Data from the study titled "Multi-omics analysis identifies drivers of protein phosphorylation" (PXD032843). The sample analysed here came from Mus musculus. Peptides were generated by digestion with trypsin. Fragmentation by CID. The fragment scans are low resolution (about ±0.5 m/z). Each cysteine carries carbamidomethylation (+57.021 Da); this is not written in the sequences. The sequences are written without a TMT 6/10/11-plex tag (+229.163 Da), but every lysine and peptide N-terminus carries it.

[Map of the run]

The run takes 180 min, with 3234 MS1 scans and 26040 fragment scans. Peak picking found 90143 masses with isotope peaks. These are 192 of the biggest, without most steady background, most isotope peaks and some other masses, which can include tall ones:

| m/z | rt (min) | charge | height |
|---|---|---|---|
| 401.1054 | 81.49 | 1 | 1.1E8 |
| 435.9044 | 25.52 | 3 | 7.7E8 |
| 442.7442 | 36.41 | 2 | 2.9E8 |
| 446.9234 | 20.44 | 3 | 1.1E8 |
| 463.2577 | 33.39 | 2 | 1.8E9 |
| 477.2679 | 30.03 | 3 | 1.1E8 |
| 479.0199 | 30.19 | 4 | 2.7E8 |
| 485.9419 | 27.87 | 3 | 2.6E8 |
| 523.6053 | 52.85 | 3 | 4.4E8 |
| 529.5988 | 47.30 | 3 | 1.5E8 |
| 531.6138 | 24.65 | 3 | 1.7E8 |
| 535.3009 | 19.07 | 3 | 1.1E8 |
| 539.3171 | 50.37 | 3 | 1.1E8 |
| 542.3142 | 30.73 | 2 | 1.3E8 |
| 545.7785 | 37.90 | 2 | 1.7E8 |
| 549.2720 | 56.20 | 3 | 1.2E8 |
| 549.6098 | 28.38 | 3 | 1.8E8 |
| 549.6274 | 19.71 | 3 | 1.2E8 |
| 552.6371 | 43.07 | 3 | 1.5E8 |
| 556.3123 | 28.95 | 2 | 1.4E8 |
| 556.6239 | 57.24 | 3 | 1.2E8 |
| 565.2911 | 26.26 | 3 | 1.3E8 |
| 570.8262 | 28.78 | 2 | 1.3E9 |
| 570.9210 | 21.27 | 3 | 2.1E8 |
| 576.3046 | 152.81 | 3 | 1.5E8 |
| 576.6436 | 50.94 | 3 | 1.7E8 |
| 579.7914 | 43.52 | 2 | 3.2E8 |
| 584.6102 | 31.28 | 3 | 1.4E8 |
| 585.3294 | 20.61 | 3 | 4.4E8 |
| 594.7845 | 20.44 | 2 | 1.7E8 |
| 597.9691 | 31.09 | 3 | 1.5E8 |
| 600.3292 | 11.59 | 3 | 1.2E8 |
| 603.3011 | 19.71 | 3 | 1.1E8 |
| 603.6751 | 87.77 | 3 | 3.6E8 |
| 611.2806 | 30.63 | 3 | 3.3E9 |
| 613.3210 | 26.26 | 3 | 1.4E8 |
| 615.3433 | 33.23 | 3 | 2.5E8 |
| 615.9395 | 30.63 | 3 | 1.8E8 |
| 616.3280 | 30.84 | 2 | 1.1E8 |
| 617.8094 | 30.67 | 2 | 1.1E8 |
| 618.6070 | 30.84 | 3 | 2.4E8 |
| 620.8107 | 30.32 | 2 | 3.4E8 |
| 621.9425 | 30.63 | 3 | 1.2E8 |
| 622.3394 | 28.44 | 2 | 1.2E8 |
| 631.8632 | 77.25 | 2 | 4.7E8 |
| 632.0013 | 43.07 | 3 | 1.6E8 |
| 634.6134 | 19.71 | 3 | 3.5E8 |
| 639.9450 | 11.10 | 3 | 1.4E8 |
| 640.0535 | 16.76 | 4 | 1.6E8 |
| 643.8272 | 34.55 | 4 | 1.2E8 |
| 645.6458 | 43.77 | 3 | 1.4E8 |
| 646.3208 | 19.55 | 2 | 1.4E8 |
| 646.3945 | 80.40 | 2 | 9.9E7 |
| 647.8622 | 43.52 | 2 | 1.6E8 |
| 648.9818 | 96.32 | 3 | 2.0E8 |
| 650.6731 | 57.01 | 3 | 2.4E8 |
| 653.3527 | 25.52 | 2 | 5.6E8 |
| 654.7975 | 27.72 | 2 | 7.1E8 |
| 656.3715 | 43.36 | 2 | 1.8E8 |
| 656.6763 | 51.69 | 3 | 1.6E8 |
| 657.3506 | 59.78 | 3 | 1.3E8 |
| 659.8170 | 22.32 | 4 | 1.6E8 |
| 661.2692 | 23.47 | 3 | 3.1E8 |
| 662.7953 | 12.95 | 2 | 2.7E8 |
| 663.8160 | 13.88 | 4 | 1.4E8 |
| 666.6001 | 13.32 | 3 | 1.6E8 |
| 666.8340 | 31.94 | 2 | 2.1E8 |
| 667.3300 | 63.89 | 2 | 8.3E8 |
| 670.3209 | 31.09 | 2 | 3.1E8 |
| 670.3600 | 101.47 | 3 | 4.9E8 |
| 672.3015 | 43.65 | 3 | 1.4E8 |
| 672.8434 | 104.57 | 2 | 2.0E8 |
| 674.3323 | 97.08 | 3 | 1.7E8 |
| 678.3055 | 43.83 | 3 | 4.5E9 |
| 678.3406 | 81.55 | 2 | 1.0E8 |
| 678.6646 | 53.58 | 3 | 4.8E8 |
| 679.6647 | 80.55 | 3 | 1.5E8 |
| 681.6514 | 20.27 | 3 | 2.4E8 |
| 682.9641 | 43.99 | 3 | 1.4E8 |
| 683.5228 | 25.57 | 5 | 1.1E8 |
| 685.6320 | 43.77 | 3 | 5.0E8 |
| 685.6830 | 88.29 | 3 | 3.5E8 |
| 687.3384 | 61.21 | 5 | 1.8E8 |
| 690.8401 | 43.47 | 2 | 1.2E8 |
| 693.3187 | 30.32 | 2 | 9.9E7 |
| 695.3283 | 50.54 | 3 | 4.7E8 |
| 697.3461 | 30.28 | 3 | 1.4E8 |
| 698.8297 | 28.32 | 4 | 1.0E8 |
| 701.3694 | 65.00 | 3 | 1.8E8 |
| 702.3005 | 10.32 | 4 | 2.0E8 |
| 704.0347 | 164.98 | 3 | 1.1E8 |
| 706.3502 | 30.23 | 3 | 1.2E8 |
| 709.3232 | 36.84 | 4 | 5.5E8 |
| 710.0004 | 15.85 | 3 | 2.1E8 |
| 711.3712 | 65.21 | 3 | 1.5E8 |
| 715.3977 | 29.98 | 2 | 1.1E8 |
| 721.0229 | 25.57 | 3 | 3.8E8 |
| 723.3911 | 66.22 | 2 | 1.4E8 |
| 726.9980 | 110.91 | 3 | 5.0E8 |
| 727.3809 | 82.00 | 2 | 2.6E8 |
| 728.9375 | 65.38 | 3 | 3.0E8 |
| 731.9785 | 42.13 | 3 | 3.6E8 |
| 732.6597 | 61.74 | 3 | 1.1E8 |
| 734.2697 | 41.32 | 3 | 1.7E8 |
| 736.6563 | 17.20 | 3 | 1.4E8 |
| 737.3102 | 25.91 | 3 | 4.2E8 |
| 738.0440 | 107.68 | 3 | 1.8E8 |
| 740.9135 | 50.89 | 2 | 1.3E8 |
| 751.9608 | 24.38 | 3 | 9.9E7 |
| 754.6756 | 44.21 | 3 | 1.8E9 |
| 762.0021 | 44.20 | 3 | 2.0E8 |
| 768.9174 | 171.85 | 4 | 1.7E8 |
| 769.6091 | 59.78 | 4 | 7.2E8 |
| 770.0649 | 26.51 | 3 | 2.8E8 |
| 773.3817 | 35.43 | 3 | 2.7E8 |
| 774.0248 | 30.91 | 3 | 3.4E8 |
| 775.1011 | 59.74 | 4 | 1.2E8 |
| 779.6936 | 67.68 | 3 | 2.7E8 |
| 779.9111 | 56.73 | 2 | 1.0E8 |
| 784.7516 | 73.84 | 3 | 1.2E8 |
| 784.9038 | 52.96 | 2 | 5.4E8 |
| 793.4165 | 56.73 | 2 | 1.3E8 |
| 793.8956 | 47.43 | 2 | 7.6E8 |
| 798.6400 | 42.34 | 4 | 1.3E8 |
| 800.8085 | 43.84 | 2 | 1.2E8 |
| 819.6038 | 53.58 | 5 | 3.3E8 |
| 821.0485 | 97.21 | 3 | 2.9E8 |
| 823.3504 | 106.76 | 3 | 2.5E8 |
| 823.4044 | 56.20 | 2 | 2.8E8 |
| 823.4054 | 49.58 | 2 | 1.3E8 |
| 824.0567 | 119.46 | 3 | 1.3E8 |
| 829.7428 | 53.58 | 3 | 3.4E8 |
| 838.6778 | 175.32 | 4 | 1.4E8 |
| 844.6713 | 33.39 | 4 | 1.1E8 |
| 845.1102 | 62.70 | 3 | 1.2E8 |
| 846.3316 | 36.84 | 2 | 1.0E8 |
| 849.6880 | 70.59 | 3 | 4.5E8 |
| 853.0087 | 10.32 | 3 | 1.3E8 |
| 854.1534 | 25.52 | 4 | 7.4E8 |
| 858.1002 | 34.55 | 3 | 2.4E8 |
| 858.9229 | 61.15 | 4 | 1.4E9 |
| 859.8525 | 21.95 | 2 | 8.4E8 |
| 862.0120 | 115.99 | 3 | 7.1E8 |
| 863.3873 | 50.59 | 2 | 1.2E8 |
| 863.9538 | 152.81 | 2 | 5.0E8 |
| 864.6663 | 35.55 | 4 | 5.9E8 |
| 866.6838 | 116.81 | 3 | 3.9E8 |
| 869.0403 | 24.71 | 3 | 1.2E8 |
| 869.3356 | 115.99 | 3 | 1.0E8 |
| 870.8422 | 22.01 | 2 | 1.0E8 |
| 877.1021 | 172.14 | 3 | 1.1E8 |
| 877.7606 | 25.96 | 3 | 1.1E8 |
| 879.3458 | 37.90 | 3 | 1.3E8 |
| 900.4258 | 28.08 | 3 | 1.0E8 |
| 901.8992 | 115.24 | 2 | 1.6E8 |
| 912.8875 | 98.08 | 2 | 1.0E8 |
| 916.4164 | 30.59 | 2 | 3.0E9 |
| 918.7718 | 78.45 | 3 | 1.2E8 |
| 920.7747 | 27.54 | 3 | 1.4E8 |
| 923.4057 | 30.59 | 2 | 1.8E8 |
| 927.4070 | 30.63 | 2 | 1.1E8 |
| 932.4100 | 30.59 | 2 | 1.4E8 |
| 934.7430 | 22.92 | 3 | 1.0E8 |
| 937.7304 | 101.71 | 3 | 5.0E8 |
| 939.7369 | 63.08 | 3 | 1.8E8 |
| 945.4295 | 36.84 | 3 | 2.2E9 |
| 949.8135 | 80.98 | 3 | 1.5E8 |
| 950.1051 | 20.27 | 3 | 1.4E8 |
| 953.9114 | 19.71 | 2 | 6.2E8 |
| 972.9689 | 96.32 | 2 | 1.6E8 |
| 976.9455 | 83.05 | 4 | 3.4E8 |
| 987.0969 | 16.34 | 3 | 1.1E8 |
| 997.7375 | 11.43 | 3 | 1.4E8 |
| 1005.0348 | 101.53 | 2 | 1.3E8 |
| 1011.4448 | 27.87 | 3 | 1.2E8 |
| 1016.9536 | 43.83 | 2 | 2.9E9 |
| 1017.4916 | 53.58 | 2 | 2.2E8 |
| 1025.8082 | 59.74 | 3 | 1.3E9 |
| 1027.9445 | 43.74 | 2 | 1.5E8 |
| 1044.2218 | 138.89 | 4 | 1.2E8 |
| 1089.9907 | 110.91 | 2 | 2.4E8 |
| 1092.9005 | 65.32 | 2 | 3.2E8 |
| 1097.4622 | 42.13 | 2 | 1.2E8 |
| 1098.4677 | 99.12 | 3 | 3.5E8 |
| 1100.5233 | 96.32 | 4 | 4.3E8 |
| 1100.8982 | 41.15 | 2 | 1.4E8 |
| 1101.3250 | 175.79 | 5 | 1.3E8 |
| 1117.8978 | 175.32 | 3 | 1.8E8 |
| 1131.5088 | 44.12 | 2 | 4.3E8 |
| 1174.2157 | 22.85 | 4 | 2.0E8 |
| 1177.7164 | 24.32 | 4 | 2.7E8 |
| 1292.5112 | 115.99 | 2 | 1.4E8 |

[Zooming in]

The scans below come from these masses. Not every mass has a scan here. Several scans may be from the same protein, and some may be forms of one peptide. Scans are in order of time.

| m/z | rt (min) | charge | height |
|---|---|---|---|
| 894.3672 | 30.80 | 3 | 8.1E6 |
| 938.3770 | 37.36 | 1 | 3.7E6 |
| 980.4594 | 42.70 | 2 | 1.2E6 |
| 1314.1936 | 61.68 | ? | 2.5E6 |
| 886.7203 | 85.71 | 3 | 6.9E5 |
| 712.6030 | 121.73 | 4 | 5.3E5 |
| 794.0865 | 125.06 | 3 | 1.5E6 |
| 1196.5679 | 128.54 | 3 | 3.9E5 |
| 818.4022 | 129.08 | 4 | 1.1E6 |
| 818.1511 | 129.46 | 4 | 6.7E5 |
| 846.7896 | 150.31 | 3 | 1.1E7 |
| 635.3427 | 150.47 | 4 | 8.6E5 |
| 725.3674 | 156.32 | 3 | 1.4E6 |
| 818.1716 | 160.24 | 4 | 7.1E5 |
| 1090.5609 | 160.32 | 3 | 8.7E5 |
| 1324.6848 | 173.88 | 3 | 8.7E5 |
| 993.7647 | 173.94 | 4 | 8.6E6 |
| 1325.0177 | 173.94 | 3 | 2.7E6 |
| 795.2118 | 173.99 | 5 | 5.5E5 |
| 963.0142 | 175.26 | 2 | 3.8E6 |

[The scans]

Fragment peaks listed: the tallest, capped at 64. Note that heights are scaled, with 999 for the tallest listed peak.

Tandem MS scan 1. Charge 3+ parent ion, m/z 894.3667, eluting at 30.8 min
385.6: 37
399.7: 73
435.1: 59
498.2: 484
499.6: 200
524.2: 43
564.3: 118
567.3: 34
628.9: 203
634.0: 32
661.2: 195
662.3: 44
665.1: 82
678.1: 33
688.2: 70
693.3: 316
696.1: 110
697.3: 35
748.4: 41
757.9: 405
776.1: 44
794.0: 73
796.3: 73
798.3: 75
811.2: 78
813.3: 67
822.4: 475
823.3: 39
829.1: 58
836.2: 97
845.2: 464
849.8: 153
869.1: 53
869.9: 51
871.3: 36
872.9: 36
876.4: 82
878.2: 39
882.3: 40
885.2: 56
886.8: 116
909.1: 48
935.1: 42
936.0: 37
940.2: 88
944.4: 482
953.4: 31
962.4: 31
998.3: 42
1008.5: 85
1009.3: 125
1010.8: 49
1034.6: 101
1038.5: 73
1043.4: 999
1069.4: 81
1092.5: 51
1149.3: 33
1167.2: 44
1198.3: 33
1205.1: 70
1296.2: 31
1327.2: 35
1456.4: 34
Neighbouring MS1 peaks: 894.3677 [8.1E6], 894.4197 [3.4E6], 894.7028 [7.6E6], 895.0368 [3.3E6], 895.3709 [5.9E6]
Assignments: b15-H3PO4²⁺ at 1043.4, y4 at 498.2, b13²⁺ at 944.4, b11²⁺ at 822.4, b10²⁺ at 757.9, b9²⁺ at 693.3, b8²⁺ at 628.9, b6²⁺ or b10-H2O³⁺ at 499.6, b3 at 661.2, b14²⁺ at 1009.3, b7²⁺ at 564.3, b12²⁺ at 886.8, y6-H3PO4 or b15-H3PO4³⁺ at 696.1, b18³⁺ at 836.2, y8-H3PO4 at 940.2, y5 at 665.1, y9-H3PO4 at 1069.4, y7-H3PO4 at 811.2, b4 at 798.3, y8 at 1038.5, b4²⁺ at 399.7, b18-H3PO4²⁺ at 1205.1, y16²⁺ at 1010.8, y7 at 909.1, b3 13C at 662.3, y9 at 1167.2, b2 at 524.2, b6 at 998.3, y12-H3PO4 at 1456.4, y5-H3PO4 at 567.3, y10 at 1296.2
Candidate: FFHHAEEEEEEEDES[Phospho]PPER
Confidence in the match: 99%
Runners-up: none close
From: Inositol hexakisphosphate and diphosphoinositol-pentakisphosphate kinase (Ppip5k2, E9Q9J4)

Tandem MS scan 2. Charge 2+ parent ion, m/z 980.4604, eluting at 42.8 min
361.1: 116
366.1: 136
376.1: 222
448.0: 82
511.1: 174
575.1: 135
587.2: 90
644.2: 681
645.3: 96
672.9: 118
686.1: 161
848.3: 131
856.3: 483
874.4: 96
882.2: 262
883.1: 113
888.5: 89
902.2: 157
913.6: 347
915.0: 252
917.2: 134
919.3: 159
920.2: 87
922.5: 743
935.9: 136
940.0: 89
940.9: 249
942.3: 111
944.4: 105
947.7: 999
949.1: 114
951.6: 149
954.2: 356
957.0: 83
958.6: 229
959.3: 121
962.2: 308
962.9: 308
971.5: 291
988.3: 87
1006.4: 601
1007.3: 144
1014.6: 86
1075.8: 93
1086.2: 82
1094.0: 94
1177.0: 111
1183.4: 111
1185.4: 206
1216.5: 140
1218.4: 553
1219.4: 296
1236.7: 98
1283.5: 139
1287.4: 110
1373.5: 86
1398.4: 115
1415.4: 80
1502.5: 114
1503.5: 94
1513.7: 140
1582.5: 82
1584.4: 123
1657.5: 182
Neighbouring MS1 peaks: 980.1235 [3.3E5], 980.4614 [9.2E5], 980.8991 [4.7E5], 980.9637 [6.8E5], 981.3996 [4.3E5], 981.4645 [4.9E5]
Assignments: b4-H3PO4 or y10-H3PO4²⁺ at 644.2, y7 at 1006.4, y9 at 1218.4, b6-H3PO4 at 856.3, b6 at 954.2, y9 13C at 1219.4, prec-H2O²⁺ at 971.5, y1 at 376.1, y6 at 919.3, y7 13C at 1007.3, b3 at 575.1, y5 at 848.3, b12 at 1584.4, b9 at 1183.4, y10-H3PO4 at 1287.4, y6 13C at 920.2, b11-H3PO4 at 1373.5
Candidate: ESES[Phospho]PDSAACQIK
Confidence in the match: 95%
Runners-up: none close
From: InaD-like protein (Patj, Q63ZW7)

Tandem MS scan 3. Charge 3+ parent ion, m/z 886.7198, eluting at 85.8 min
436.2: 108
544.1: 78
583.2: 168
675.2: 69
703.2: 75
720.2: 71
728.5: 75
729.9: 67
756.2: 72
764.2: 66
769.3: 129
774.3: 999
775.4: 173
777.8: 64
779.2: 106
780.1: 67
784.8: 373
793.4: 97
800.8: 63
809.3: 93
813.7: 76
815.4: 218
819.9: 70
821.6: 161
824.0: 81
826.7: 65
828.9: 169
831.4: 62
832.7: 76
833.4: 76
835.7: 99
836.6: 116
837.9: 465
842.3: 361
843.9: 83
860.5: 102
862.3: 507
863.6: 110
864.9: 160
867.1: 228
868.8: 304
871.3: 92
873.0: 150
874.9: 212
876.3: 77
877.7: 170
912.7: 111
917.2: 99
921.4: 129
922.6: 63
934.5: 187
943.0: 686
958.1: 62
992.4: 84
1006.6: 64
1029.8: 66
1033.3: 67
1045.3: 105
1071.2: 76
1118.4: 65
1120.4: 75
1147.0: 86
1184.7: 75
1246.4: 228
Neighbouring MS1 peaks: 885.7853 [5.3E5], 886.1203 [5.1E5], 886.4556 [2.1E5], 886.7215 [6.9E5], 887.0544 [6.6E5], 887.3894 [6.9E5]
Assignments: b5 at 774.3, y16²⁺ at 943.0, b5 13C at 775.4, y4 at 583.2, y3 at 436.2, y6 at 779.2, b6 at 871.3, y17²⁺ at 992.4, y9 at 1120.4, b4 at 675.2, y12²⁺ at 729.9, y6 13C at 780.1, y8 at 1033.3, b13-H3PO4²⁺ at 764.2
Candidate: NTETVPSQNNS[Phospho]GSSS[Phospho]PVFNFR
Confidence in the match: 45%
Runners-up: NTETVPSQNNSGS[Phospho]SS[Phospho]PVFNFR [30%]; NTETVPSQNNSGSS[Phospho]S[Phospho]PVFNFR [10%]; another sequence or form [15%]
The site of the modification is ambiguous.
From: Isoform 10 of Calmodulin-regulated spectrin-associated protein 3 (Camsap3, Q80VC9-10) (or a close relative)

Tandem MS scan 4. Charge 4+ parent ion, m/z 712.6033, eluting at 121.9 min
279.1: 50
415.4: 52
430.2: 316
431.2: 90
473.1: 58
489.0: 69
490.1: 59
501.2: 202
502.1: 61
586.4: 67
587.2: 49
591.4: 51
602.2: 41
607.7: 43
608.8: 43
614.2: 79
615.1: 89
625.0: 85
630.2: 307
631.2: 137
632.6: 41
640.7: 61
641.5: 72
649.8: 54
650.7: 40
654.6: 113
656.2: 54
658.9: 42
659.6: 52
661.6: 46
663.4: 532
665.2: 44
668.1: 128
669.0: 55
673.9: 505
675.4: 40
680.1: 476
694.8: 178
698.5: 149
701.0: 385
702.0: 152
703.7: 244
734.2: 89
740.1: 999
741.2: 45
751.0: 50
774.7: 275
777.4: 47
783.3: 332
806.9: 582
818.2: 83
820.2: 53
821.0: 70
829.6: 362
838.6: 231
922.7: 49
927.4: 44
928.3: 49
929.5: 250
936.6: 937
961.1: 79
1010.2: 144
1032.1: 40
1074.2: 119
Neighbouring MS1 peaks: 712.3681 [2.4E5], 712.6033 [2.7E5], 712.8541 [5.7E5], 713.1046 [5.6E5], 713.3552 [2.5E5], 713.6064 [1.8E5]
Assignments: b16²⁺ at 936.6, y13²⁺ at 673.9, y4 at 430.2, y6 at 630.2, y15²⁺ at 774.7, y5 at 501.2, y20³⁺ at 694.8, b17²⁺ at 1010.2, y6 13C at 631.2, b18²⁺ at 1074.2, b17-H3PO4²⁺ at 961.1, y5 13C at 502.1
Candidate: SNS[Phospho]APLIHGLSDSSPVFQAEAPSAR
Confidence in the match: 80%
Runners-up: S[Phospho]NSAPLIHGLSDSSPVFQAEAPSAR [10%]
The site of the modification is ambiguous.
From: P2R1A-PPP2R2A-interacting phosphatase regulator 1 (Pabir1, Q9DB52)

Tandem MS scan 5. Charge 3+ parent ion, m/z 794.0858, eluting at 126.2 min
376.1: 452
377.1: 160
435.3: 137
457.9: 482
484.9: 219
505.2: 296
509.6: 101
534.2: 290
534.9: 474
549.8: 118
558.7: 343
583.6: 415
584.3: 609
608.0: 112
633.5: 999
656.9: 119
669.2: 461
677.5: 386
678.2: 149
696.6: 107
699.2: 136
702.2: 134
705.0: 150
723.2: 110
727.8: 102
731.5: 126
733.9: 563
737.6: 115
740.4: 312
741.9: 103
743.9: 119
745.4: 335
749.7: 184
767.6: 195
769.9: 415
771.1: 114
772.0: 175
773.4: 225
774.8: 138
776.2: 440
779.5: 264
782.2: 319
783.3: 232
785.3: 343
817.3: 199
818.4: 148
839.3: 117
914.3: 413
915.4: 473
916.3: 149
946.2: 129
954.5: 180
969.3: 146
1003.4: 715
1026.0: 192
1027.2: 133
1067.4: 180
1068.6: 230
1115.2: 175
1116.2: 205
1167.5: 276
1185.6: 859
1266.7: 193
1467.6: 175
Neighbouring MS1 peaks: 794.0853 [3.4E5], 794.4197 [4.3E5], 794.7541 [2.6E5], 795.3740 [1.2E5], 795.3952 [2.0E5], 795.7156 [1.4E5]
Assignments: b10²⁺ or y3 at 633.5, b16²⁺ at 1003.4, b9²⁺ at 584.3, b12²⁺ at 733.9, y5 at 915.4, b11²⁺ at 669.2, y1 at 376.1, y8-H3PO4²⁺ or y7²⁺ at 558.7, y2 at 505.2, b8²⁺ at 534.2, y5-H3PO4 at 817.3, b16-H3PO4²⁺ at 954.5, y1 13C at 377.1, y5 13C at 916.3, y8²⁺ at 608.0
Candidate: LSVQDPVVVVAEDS[Phospho]QEK
Confidence in the match: 99%
Runners-up: none close
From: Solute carrier family 38 member 10 (Slc38a10, Q5I012)

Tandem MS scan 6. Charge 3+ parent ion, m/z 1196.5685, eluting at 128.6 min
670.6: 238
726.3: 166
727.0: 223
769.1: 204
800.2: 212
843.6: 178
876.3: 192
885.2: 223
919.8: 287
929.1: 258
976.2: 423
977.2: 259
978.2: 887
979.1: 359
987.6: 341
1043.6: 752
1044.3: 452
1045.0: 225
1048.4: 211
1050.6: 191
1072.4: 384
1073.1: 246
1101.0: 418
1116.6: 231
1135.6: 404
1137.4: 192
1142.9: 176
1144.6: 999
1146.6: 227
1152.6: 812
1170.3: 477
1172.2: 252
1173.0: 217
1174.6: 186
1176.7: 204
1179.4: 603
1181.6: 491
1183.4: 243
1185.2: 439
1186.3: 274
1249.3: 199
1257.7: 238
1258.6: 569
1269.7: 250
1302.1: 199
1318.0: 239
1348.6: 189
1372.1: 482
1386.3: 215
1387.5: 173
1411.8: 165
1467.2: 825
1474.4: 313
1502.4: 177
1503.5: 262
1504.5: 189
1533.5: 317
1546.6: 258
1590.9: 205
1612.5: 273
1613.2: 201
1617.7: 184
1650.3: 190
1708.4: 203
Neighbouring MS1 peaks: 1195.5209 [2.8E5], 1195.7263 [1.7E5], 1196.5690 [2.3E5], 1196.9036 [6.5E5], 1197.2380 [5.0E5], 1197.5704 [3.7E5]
Assignments: b17-H2O²⁺ at 978.2, b18²⁺ at 1043.6, y8 at 976.2, b20²⁺ at 1101.0, b19²⁺ at 1072.4, y8 13C at 977.2, y24²⁺ at 1269.7, b24-H3PO4²⁺ at 1257.7, y10-H3PO4 or y21-H2O²⁺ at 1116.6, b13²⁺ at 800.2, b8 at 1050.6, b14²⁺ at 843.6, y14 at 1502.4, b12²⁺ at 726.3
Candidate: QNPTVGSHCAGLFSTSVLGGSSS[Phospho]APNLQDYAR
Confidence in the match: 25%
Runners-up: QNPTVGSHCAGLFSTSVLGGSS[Phospho]SAPNLQDYAR [20%]; QNPTVGSHCAGLFSTSVLGGS[Phospho]SSAPNLQDYAR [20%]; QNPTVGSHCAGLFSTS[Phospho]VLGGSSSAPNLQDYAR [10%]; another sequence or form [25%]
The site of the modification is ambiguous.
From: Inositol hexakisphosphate and diphosphoinositol-pentakisphosphate kinase (Ppip5k2, E9Q9J4), if the peptide is right

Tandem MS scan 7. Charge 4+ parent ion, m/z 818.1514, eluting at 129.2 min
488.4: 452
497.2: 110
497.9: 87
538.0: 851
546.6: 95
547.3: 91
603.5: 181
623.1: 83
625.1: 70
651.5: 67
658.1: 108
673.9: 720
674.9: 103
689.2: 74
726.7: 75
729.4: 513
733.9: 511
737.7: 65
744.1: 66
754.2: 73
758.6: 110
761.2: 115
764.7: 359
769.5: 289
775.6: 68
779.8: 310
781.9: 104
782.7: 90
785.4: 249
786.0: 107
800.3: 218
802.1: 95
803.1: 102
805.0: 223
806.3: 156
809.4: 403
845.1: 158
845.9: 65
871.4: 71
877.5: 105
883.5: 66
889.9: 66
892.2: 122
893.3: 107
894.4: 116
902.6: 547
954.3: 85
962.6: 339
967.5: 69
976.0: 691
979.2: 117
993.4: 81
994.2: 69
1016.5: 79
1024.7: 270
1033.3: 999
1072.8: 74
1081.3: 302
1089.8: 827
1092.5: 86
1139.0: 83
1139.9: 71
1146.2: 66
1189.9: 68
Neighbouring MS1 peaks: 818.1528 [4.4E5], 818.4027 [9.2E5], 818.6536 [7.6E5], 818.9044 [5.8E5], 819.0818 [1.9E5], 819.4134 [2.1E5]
Assignments: y18²⁺ at 1033.3, y19²⁺ or y20-H3PO4²⁺ at 1089.8, y12²⁺ at 673.9, y17²⁺ at 976.0, y16²⁺ at 902.6, b5 at 729.4, b15²⁺ at 962.6, y15²⁺ at 845.1, b6 at 892.2, y9 at 979.2, b4 at 658.1, y14²⁺ at 802.1, b8 at 1092.5, y20²⁺ at 1139.0, y5 at 623.1, b7 at 993.4, y19³⁺ at 726.7, b18²⁺ at 1146.2, y13²⁺ at 737.7
Candidate: VDDVAYTVLNFNSQQPNRPTSAPSS[Phospho]PR
Confidence in the match: 50%
Runners-up: VDDVAYTVLNFNSQQPNRPTSAPS[Phospho]SPR [30%]; VDDVAYTVLNFNSQQPNRPTS[Phospho]APSSPR [10%]
The site of the modification is ambiguous.
From: Cell adhesion molecule CEACAM1 (Ceacam1, P31809) (or a close relative)

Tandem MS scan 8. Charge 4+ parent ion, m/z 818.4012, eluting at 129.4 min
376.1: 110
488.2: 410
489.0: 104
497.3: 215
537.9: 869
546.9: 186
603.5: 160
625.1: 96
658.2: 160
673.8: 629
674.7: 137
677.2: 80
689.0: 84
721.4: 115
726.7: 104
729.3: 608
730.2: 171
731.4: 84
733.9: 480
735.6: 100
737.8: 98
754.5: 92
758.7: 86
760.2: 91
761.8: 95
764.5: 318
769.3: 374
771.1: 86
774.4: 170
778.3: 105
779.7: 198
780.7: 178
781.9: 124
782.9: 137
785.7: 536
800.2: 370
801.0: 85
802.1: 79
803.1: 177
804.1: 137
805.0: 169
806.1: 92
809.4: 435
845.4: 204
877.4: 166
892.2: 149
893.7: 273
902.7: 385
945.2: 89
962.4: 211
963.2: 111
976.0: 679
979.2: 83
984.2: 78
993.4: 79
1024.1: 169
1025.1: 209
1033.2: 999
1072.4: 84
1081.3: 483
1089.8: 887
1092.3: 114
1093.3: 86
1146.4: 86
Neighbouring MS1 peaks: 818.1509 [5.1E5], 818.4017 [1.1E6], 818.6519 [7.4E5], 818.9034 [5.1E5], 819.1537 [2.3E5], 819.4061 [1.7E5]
Assignments: y18²⁺ at 1033.2, y19²⁺ at 1089.8, y17²⁺ at 976.0, y12²⁺ at 673.8, b5 at 729.3, y16²⁺ at 902.7, b15²⁺ or y9-NH3 at 962.4, y15²⁺ at 845.4, b5 13C at 730.2, b4 at 658.2, y13²⁺ at 737.8, b18²⁺ at 1146.4, y13-H3PO4²⁺ or y18³⁺ at 689.0, y6-NH3 at 677.2, b7 at 993.4, y18-H3PO4²⁺ at 984.2
Candidate: VDDVAYTVLNFNSQQPNRPTSAPSS[Phospho]PR selected as M+1
Confidence in the match: 45%
Runners-up: VDDVAYTVLNFNSQQPNRPTSAPS[Phospho]SPR selected as M+1 [35%]; VDDVAYTVLNFNSQQPNRPTS[Phospho]APSSPR selected as M+1 [15%]
The site of the modification is ambiguous.
From: Cell adhesion molecule CEACAM1 (Ceacam1, P31809) (or a close relative)

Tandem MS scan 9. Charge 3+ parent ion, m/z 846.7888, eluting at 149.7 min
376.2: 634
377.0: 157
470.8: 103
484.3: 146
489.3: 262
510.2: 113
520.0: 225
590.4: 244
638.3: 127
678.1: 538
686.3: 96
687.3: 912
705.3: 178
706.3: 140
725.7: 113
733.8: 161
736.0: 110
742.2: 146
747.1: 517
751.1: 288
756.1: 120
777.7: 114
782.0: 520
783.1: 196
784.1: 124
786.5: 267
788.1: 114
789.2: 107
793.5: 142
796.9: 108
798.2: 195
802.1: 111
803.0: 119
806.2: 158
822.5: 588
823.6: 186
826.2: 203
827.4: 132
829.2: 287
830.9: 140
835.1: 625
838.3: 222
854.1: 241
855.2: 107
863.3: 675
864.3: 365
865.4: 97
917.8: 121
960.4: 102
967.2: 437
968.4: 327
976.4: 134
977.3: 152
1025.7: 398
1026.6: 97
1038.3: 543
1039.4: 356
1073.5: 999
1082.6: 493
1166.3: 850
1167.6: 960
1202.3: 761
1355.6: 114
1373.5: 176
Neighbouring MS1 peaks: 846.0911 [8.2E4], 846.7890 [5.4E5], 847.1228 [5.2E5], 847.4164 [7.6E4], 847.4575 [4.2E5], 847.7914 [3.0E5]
Assignments: y11²⁺ at 687.3, b9 at 1166.3, y6 at 863.3, y1 at 376.2, b8 at 1038.3, b13²⁺ at 782.0, b7 at 967.2, b18²⁺ at 1025.7, y6 13C at 864.3, b8 13C at 1039.4, y12²⁺ at 751.1, b14-H2O²⁺ at 829.2, y13²⁺ at 786.5, y2 at 489.3, y3 at 590.4, b6 at 854.1, b14²⁺ at 838.3, a6 at 826.2, y4 at 705.3, y5 at 806.2, y1 13C at 377.0, y7 at 976.4, y10²⁺ at 638.3, b16²⁺ at 917.8, b6-H3PO4 at 756.1, b12²⁺ at 725.7, b6 13C at 855.2
Candidate: SVS[Phospho]EAALAQPEGLLGTDTLK
Confidence in the match: 75%
Runners-up: S[Phospho]VSEAALAQPEGLLGTDTLK [20%]
The site of the modification is ambiguous.
From: Hormone-sensitive lipase (Lipe, P54310)

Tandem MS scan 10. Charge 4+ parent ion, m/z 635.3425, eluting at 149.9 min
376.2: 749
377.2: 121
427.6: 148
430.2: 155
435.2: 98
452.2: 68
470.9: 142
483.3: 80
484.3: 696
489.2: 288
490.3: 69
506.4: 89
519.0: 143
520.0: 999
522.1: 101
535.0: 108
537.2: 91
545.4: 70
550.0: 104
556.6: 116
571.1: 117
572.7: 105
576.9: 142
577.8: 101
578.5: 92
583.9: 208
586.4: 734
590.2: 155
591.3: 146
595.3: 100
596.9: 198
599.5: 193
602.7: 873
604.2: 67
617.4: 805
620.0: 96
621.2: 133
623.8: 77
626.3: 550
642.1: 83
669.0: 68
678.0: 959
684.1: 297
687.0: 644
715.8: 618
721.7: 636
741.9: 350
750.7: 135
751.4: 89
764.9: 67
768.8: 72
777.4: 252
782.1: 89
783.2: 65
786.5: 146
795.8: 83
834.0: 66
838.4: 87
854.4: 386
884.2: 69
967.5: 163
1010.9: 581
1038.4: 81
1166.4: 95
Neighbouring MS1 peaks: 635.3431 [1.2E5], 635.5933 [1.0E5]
Assignments: y1 at 376.2, y11²⁺ at 687.0, b6 at 854.4, y2 at 489.2, b7 at 967.5, y13²⁺ at 786.5, y1 13C at 377.2, b9 at 1166.4, y12²⁺ at 751.4, b13²⁺ at 782.1, b14²⁺ at 838.4, b8 at 1038.4, y8²⁺ at 545.4, y2 13C at 490.3, y14-H2O²⁺ at 834.0
Candidate: SVS[Phospho]EAALAQPEGLLGTDTLK
Confidence in the match: 65%
Runners-up: S[Phospho]VSEAALAQPEGLLGTDTLK [20%]
The site of the modification is ambiguous.
From: Hormone-sensitive lipase (Lipe, P54310)

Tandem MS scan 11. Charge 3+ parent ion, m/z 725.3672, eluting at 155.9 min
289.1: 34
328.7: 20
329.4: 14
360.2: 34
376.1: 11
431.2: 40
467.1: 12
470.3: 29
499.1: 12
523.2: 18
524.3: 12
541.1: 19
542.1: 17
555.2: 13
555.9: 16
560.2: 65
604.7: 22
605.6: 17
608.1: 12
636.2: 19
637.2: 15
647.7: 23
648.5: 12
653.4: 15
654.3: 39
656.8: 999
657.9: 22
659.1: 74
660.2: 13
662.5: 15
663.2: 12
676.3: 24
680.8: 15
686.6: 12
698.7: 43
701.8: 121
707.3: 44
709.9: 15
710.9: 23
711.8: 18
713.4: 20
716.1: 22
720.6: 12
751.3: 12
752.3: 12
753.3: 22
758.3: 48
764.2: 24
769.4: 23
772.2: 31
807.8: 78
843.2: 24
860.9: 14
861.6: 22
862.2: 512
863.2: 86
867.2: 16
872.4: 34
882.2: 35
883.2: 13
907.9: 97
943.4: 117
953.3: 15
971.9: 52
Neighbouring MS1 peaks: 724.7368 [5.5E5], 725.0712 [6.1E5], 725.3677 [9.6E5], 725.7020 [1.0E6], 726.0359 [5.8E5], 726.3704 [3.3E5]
Assignments: y13²⁺ at 656.8, b6 at 862.2, b11²⁺ at 701.8, b16²⁺ at 943.4, b15²⁺ at 907.9, b6 13C at 863.2, b13²⁺ at 807.8, y7 at 659.1, y6 at 560.2, b17²⁺ at 971.9, b12²⁺ at 758.3, y5 at 431.2, y4 at 360.2, b14²⁺ at 872.4, y3 at 289.1, y8 at 772.2, b6-H3PO4 at 764.2, y9 at 843.2, y7 13C at 660.2
Candidate: PAS[Phospho]PAEPPFQALVEAAGGR
Confidence in the match: 99%
Runners-up: none close
From: Uncharacterized protein C2orf72 homolog (Q9CYS6)

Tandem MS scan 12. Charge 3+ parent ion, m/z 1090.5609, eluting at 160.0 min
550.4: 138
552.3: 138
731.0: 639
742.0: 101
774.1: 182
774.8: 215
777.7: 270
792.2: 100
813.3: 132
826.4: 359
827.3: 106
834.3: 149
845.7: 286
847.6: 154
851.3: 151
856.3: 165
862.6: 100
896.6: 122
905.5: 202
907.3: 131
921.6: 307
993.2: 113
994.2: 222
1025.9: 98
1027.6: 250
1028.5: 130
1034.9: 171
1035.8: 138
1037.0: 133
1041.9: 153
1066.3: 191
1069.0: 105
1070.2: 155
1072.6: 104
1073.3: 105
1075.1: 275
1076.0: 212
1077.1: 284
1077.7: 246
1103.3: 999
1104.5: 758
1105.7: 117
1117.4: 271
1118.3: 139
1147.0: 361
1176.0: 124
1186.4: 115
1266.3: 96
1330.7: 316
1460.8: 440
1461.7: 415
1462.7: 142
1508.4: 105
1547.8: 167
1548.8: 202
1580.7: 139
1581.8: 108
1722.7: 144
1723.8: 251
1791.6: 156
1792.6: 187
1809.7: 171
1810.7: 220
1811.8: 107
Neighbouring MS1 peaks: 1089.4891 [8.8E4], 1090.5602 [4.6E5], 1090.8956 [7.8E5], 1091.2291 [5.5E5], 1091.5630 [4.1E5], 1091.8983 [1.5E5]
Assignments: y8 at 1103.3, y8 13C at 1104.5, y11²⁺ at 731.0, y11 at 1460.8, y11 13C at 1461.7, b14²⁺ at 826.4, b7 at 921.6, y14²⁺ at 845.7, y18²⁺ at 1077.1, b19-H2O²⁺ at 1075.1, b18²⁺ at 1027.6, y19-H3PO4²⁺ at 1077.7, b16 13C at 1810.7, b16²⁺ at 905.5, b16 at 1809.7, b19-H3PO4²⁺ at 1034.9, y12 at 1547.8, b16-H3PO4²⁺ at 856.3, b6 at 834.3, b15 at 1722.7, b13 at 1580.7, y8²⁺ at 552.3, y3 at 550.4, y6 at 907.3, b16-H2O²⁺ at 896.6, b10-H3PO4 at 1186.4, b13 13C at 1581.8, b13-H3PO4²⁺ at 742.0, y5 at 792.2
Candidate: VSTTTDSPVS[Phospho]PAQAASPFIPVDELSSK
Confidence in the match: 70%
Runners-up: VSTTTDS[Phospho]PVSPAQAASPFIPVDELSSK [15%]; another sequence or form [15%]
The site of the modification is ambiguous.
From: P2R1A-PPP2R2A-interacting phosphatase regulator 1 (Pabir1, Q9DB52)

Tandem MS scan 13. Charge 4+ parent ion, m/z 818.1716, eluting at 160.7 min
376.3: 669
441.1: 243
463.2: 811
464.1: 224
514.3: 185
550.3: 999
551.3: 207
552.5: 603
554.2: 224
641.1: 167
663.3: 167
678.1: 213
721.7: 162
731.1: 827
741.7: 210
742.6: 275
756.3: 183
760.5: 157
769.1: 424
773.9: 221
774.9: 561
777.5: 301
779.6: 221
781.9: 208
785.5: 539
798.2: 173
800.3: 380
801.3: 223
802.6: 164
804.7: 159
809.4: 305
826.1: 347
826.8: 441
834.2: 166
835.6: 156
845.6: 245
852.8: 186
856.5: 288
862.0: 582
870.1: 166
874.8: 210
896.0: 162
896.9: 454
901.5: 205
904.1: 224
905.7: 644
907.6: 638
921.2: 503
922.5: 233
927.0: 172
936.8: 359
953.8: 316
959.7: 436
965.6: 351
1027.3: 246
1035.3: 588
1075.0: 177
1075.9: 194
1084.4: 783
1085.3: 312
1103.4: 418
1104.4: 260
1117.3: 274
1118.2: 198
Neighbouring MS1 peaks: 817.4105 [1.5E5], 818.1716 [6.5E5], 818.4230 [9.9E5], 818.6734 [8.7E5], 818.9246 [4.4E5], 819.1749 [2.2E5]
Assignments: y3 at 550.3, y11²⁺ at 731.1, y2 at 463.2, b19²⁺ at 1084.4, y1 at 376.3, b16²⁺ at 905.7, y6 at 907.6, y8²⁺ at 552.5, b15²⁺ at 862.0, b7 at 921.2, b14²⁺ at 826.8, y8 at 1103.4, b17²⁺ at 953.8, b14-H3PO4²⁺ at 777.5, b16-H3PO4²⁺ at 856.5, y8 13C at 1104.4, y14²⁺ at 845.6, y2 13C at 464.1, b13-H2O²⁺ at 781.9, y3 13C at 551.3, b19-H2O²⁺ at 1075.0, y4 at 663.3
Candidate: VSTTTDSPVS[Phospho]PAQAASPFIPVDELSSK
Confidence in the match: 70%
Runners-up: VSTTTDS[Phospho]PVSPAQAASPFIPVDELSSK [15%]; another sequence or form [15%]
The site of the modification is ambiguous.
From: P2R1A-PPP2R2A-interacting phosphatase regulator 1 (Pabir1, Q9DB52)

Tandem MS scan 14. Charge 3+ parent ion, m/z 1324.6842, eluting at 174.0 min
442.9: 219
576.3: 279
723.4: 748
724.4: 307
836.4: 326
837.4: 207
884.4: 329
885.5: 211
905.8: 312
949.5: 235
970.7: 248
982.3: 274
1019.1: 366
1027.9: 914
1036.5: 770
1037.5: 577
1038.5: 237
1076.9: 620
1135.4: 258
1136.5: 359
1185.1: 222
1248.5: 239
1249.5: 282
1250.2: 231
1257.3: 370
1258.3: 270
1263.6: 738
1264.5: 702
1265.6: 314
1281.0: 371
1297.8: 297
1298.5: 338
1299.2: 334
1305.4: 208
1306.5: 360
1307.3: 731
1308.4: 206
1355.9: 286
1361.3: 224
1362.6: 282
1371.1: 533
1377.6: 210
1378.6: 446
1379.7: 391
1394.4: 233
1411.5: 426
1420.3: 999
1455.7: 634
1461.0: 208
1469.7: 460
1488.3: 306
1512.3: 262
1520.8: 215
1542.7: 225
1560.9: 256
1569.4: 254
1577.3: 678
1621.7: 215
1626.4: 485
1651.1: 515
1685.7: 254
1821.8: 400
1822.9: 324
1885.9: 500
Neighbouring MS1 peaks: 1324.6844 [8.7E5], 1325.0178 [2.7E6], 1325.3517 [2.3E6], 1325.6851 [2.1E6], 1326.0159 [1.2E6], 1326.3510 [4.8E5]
Assignments: b14-H3PO4²⁺ at 1027.9, y7 at 1036.5, y4 at 723.4, y10 at 1263.6, y10 13C at 1264.5, b14²⁺ at 1076.9, y7 13C at 1037.5, b13²⁺ at 1019.1, b19-H3PO4²⁺ at 1306.5, b18²⁺ at 1298.5, y5 at 836.4, y4 13C at 724.4, b18-H3PO4²⁺ at 1249.5, y3 at 576.3, b23²⁺ at 1512.3, y8 at 1135.4, y6 at 949.5, b17-H3PO4²⁺ at 1185.1, y11 at 1377.6, y21²⁺ at 1305.4, y5 13C at 837.4
Candidate: KLSDFGQETS[Phospho]YIEDNSNQNGAVSLIFSLK
Confidence in the match: 35%
Runners-up: KLS[Phospho]DFGQETSYIEDNSNQNGAVSLIFSLK [35%]; KLSDFGQET[Phospho]SYIEDNSNQNGAVSLIFSLK [15%]; another sequence or form [15%]
The site of the modification is ambiguous.
From: Phenylalanine-4-hydroxylase (Pah, P16331)

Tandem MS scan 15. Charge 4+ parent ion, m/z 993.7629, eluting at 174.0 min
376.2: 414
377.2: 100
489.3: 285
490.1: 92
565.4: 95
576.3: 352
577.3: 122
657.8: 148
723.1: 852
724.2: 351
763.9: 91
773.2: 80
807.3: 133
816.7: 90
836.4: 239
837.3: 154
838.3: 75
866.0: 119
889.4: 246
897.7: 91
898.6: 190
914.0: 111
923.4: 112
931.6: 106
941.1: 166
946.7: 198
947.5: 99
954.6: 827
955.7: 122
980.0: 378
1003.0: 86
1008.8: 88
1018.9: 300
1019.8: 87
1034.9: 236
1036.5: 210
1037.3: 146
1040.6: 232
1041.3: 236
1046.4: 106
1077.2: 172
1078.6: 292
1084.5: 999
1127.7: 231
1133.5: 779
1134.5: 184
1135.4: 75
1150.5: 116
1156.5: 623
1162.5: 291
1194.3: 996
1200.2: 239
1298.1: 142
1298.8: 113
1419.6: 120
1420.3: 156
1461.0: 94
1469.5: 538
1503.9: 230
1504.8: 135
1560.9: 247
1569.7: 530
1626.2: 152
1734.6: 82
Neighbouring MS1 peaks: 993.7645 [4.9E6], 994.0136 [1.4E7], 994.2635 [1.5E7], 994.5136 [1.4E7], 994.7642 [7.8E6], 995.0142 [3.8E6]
Assignments: b15-H3PO4²⁺ at 1084.5, b12²⁺ at 954.6, b15²⁺ at 1133.5, y1 at 376.2, y3 at 576.3, b13²⁺ at 1018.9, y2 at 489.3, y5 at 836.4, y7 at 1036.5, y5 13C at 837.3, b7²⁺ at 657.8, y7 13C at 1037.3, b18²⁺ at 1298.1, y3 13C at 577.3, b22-H3PO4²⁺ or b21²⁺ at 1419.6, y1 13C at 377.2, b5²⁺ at 565.4
Candidate: KLS[Phospho]DFGQETSYIEDNSNQNGAVSLIFSLK
Confidence in the match: 90%
Runners-up: KLSDFGQETS[Phospho]YIEDNSNQNGAVSLIFSLK [5%]
The site of the modification is ambiguous.
From: Phenylalanine-4-hydroxylase (Pah, P16331)

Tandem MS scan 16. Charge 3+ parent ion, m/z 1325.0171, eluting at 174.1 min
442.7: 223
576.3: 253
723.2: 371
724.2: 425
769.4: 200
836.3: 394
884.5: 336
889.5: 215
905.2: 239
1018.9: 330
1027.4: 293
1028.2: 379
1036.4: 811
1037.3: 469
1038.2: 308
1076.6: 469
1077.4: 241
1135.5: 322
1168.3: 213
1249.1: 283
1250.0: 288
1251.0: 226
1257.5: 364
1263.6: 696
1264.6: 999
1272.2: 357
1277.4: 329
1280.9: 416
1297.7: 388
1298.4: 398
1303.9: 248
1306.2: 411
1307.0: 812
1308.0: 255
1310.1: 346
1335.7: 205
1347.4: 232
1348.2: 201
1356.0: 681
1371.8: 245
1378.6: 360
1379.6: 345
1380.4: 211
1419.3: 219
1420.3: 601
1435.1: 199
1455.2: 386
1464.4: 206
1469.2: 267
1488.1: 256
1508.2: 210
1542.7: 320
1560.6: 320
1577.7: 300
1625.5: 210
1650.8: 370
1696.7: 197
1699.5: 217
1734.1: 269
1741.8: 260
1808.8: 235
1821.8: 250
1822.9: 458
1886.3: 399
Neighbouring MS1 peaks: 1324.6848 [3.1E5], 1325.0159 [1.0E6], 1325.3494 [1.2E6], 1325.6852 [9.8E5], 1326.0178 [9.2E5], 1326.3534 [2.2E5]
Assignments: y7 at 1036.4, y10 at 1263.6, b14²⁺ at 1076.6, y7 13C at 1037.3, b19-H3PO4²⁺ at 1306.2, b18²⁺ at 1298.4, y5 at 836.3, y4 at 723.2, b4-H3PO4 at 884.5, b13²⁺ at 1018.9, y8 at 1135.5, b14-H3PO4²⁺ at 1027.4, b18-H3PO4²⁺ at 1249.1, y3 at 576.3, b12-H3PO4²⁺ at 905.2, b4-H3PO4²⁺ at 442.7, b21²⁺ or b22-H3PO4²⁺ at 1419.3, b25²⁺ at 1625.5, b3-H3PO4 at 769.4, b11-H3PO4 at 1696.7
Candidate: KLS[Phospho]DFGQETSYIEDNSNQNGAVSLIFSLK selected as M+1
Confidence in the match: 50%
Runners-up: KLSDFGQETS[Phospho]YIEDNSNQNGAVSLIFSLK selected as M+1 [30%]; KLSDFGQET[Phospho]SYIEDNSNQNGAVSLIFSLK selected as M+1 [15%]
The site of the modification is ambiguous.
From: Phenylalanine-4-hydroxylase (Pah, P16331)

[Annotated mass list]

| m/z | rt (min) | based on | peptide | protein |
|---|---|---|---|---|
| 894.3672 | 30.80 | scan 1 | FFHHAEEEEEEEDES[Phospho]PPER | Ppip5k2 |
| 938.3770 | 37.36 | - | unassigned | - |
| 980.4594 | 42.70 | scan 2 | ESES[Phospho]PDSAACQIK | Patj |
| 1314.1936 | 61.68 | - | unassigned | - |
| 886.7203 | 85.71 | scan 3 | NTETVPSQNNS[Phospho]GSSS[Phospho]PVFNFR (site uncertain) | Camsap3 (or a close relative) |
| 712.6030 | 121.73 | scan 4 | SNS[Phospho]APLIHGLSDSSPVFQAEAPSAR (site uncertain) | Pabir1 |
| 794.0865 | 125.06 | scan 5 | LSVQDPVVVVAEDS[Phospho]QEK | Slc38a10 |
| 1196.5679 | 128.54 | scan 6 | QNPTVGSHCAGLFSTSVLGGSSS[Phospho]APNLQDYAR (only a guess) | Ppip5k2, if the peptide is right |
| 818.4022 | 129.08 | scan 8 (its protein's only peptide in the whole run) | VDDVAYTVLNFNSQQPNRPTSAPSS[Phospho]PR selected as M+1 (site uncertain) | Ceacam1 (or a close relative) (rests on one peptide) |
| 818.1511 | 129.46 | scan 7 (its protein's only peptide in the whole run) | VDDVAYTVLNFNSQQPNRPTSAPSS[Phospho]PR (site uncertain) | Ceacam1 (or a close relative) (rests on one peptide) |
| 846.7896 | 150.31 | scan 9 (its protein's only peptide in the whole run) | SVS[Phospho]EAALAQPEGLLGTDTLK (site uncertain) | Lipe (rests on one peptide) |
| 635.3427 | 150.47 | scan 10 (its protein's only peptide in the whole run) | SVS[Phospho]EAALAQPEGLLGTDTLK (site uncertain) | Lipe (rests on one peptide) |
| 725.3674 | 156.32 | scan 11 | PAS[Phospho]PAEPPFQALVEAAGGR | Uncharacterized protein C2orf72 homolog (Q9CYS6) |
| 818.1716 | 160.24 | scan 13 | VSTTTDSPVS[Phospho]PAQAASPFIPVDELSSK (site uncertain) | Pabir1 |
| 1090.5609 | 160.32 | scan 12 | VSTTTDSPVS[Phospho]PAQAASPFIPVDELSSK (site uncertain) | Pabir1 |
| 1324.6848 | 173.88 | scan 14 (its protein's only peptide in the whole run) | KLSDFGQETS[Phospho]YIEDNSNQNGAVSLIFSLK (site uncertain) | Pah (rests on one peptide) |
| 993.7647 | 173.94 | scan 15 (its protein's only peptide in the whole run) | KLS[Phospho]DFGQETSYIEDNSNQNGAVSLIFSLK (site uncertain) | Pah (rests on one peptide) |
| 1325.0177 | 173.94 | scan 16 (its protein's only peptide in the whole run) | KLS[Phospho]DFGQETSYIEDNSNQNGAVSLIFSLK selected as M+1 (site uncertain) | Pah (rests on one peptide) |
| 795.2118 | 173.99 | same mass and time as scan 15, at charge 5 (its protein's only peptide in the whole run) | KLS[Phospho]DFGQETSYIEDNSNQNGAVSLIFSLK (site uncertain) | Pah (rests on one peptide) |
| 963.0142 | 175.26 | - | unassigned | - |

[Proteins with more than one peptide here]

- Scans 4, 12 and 13: 2 peptides of P2R1A-PPP2R2A-interacting phosphatase regulator 1 (Pabir1, Q9DB52). These scans cover residues 32-56 and 258-284 of its 284 residues.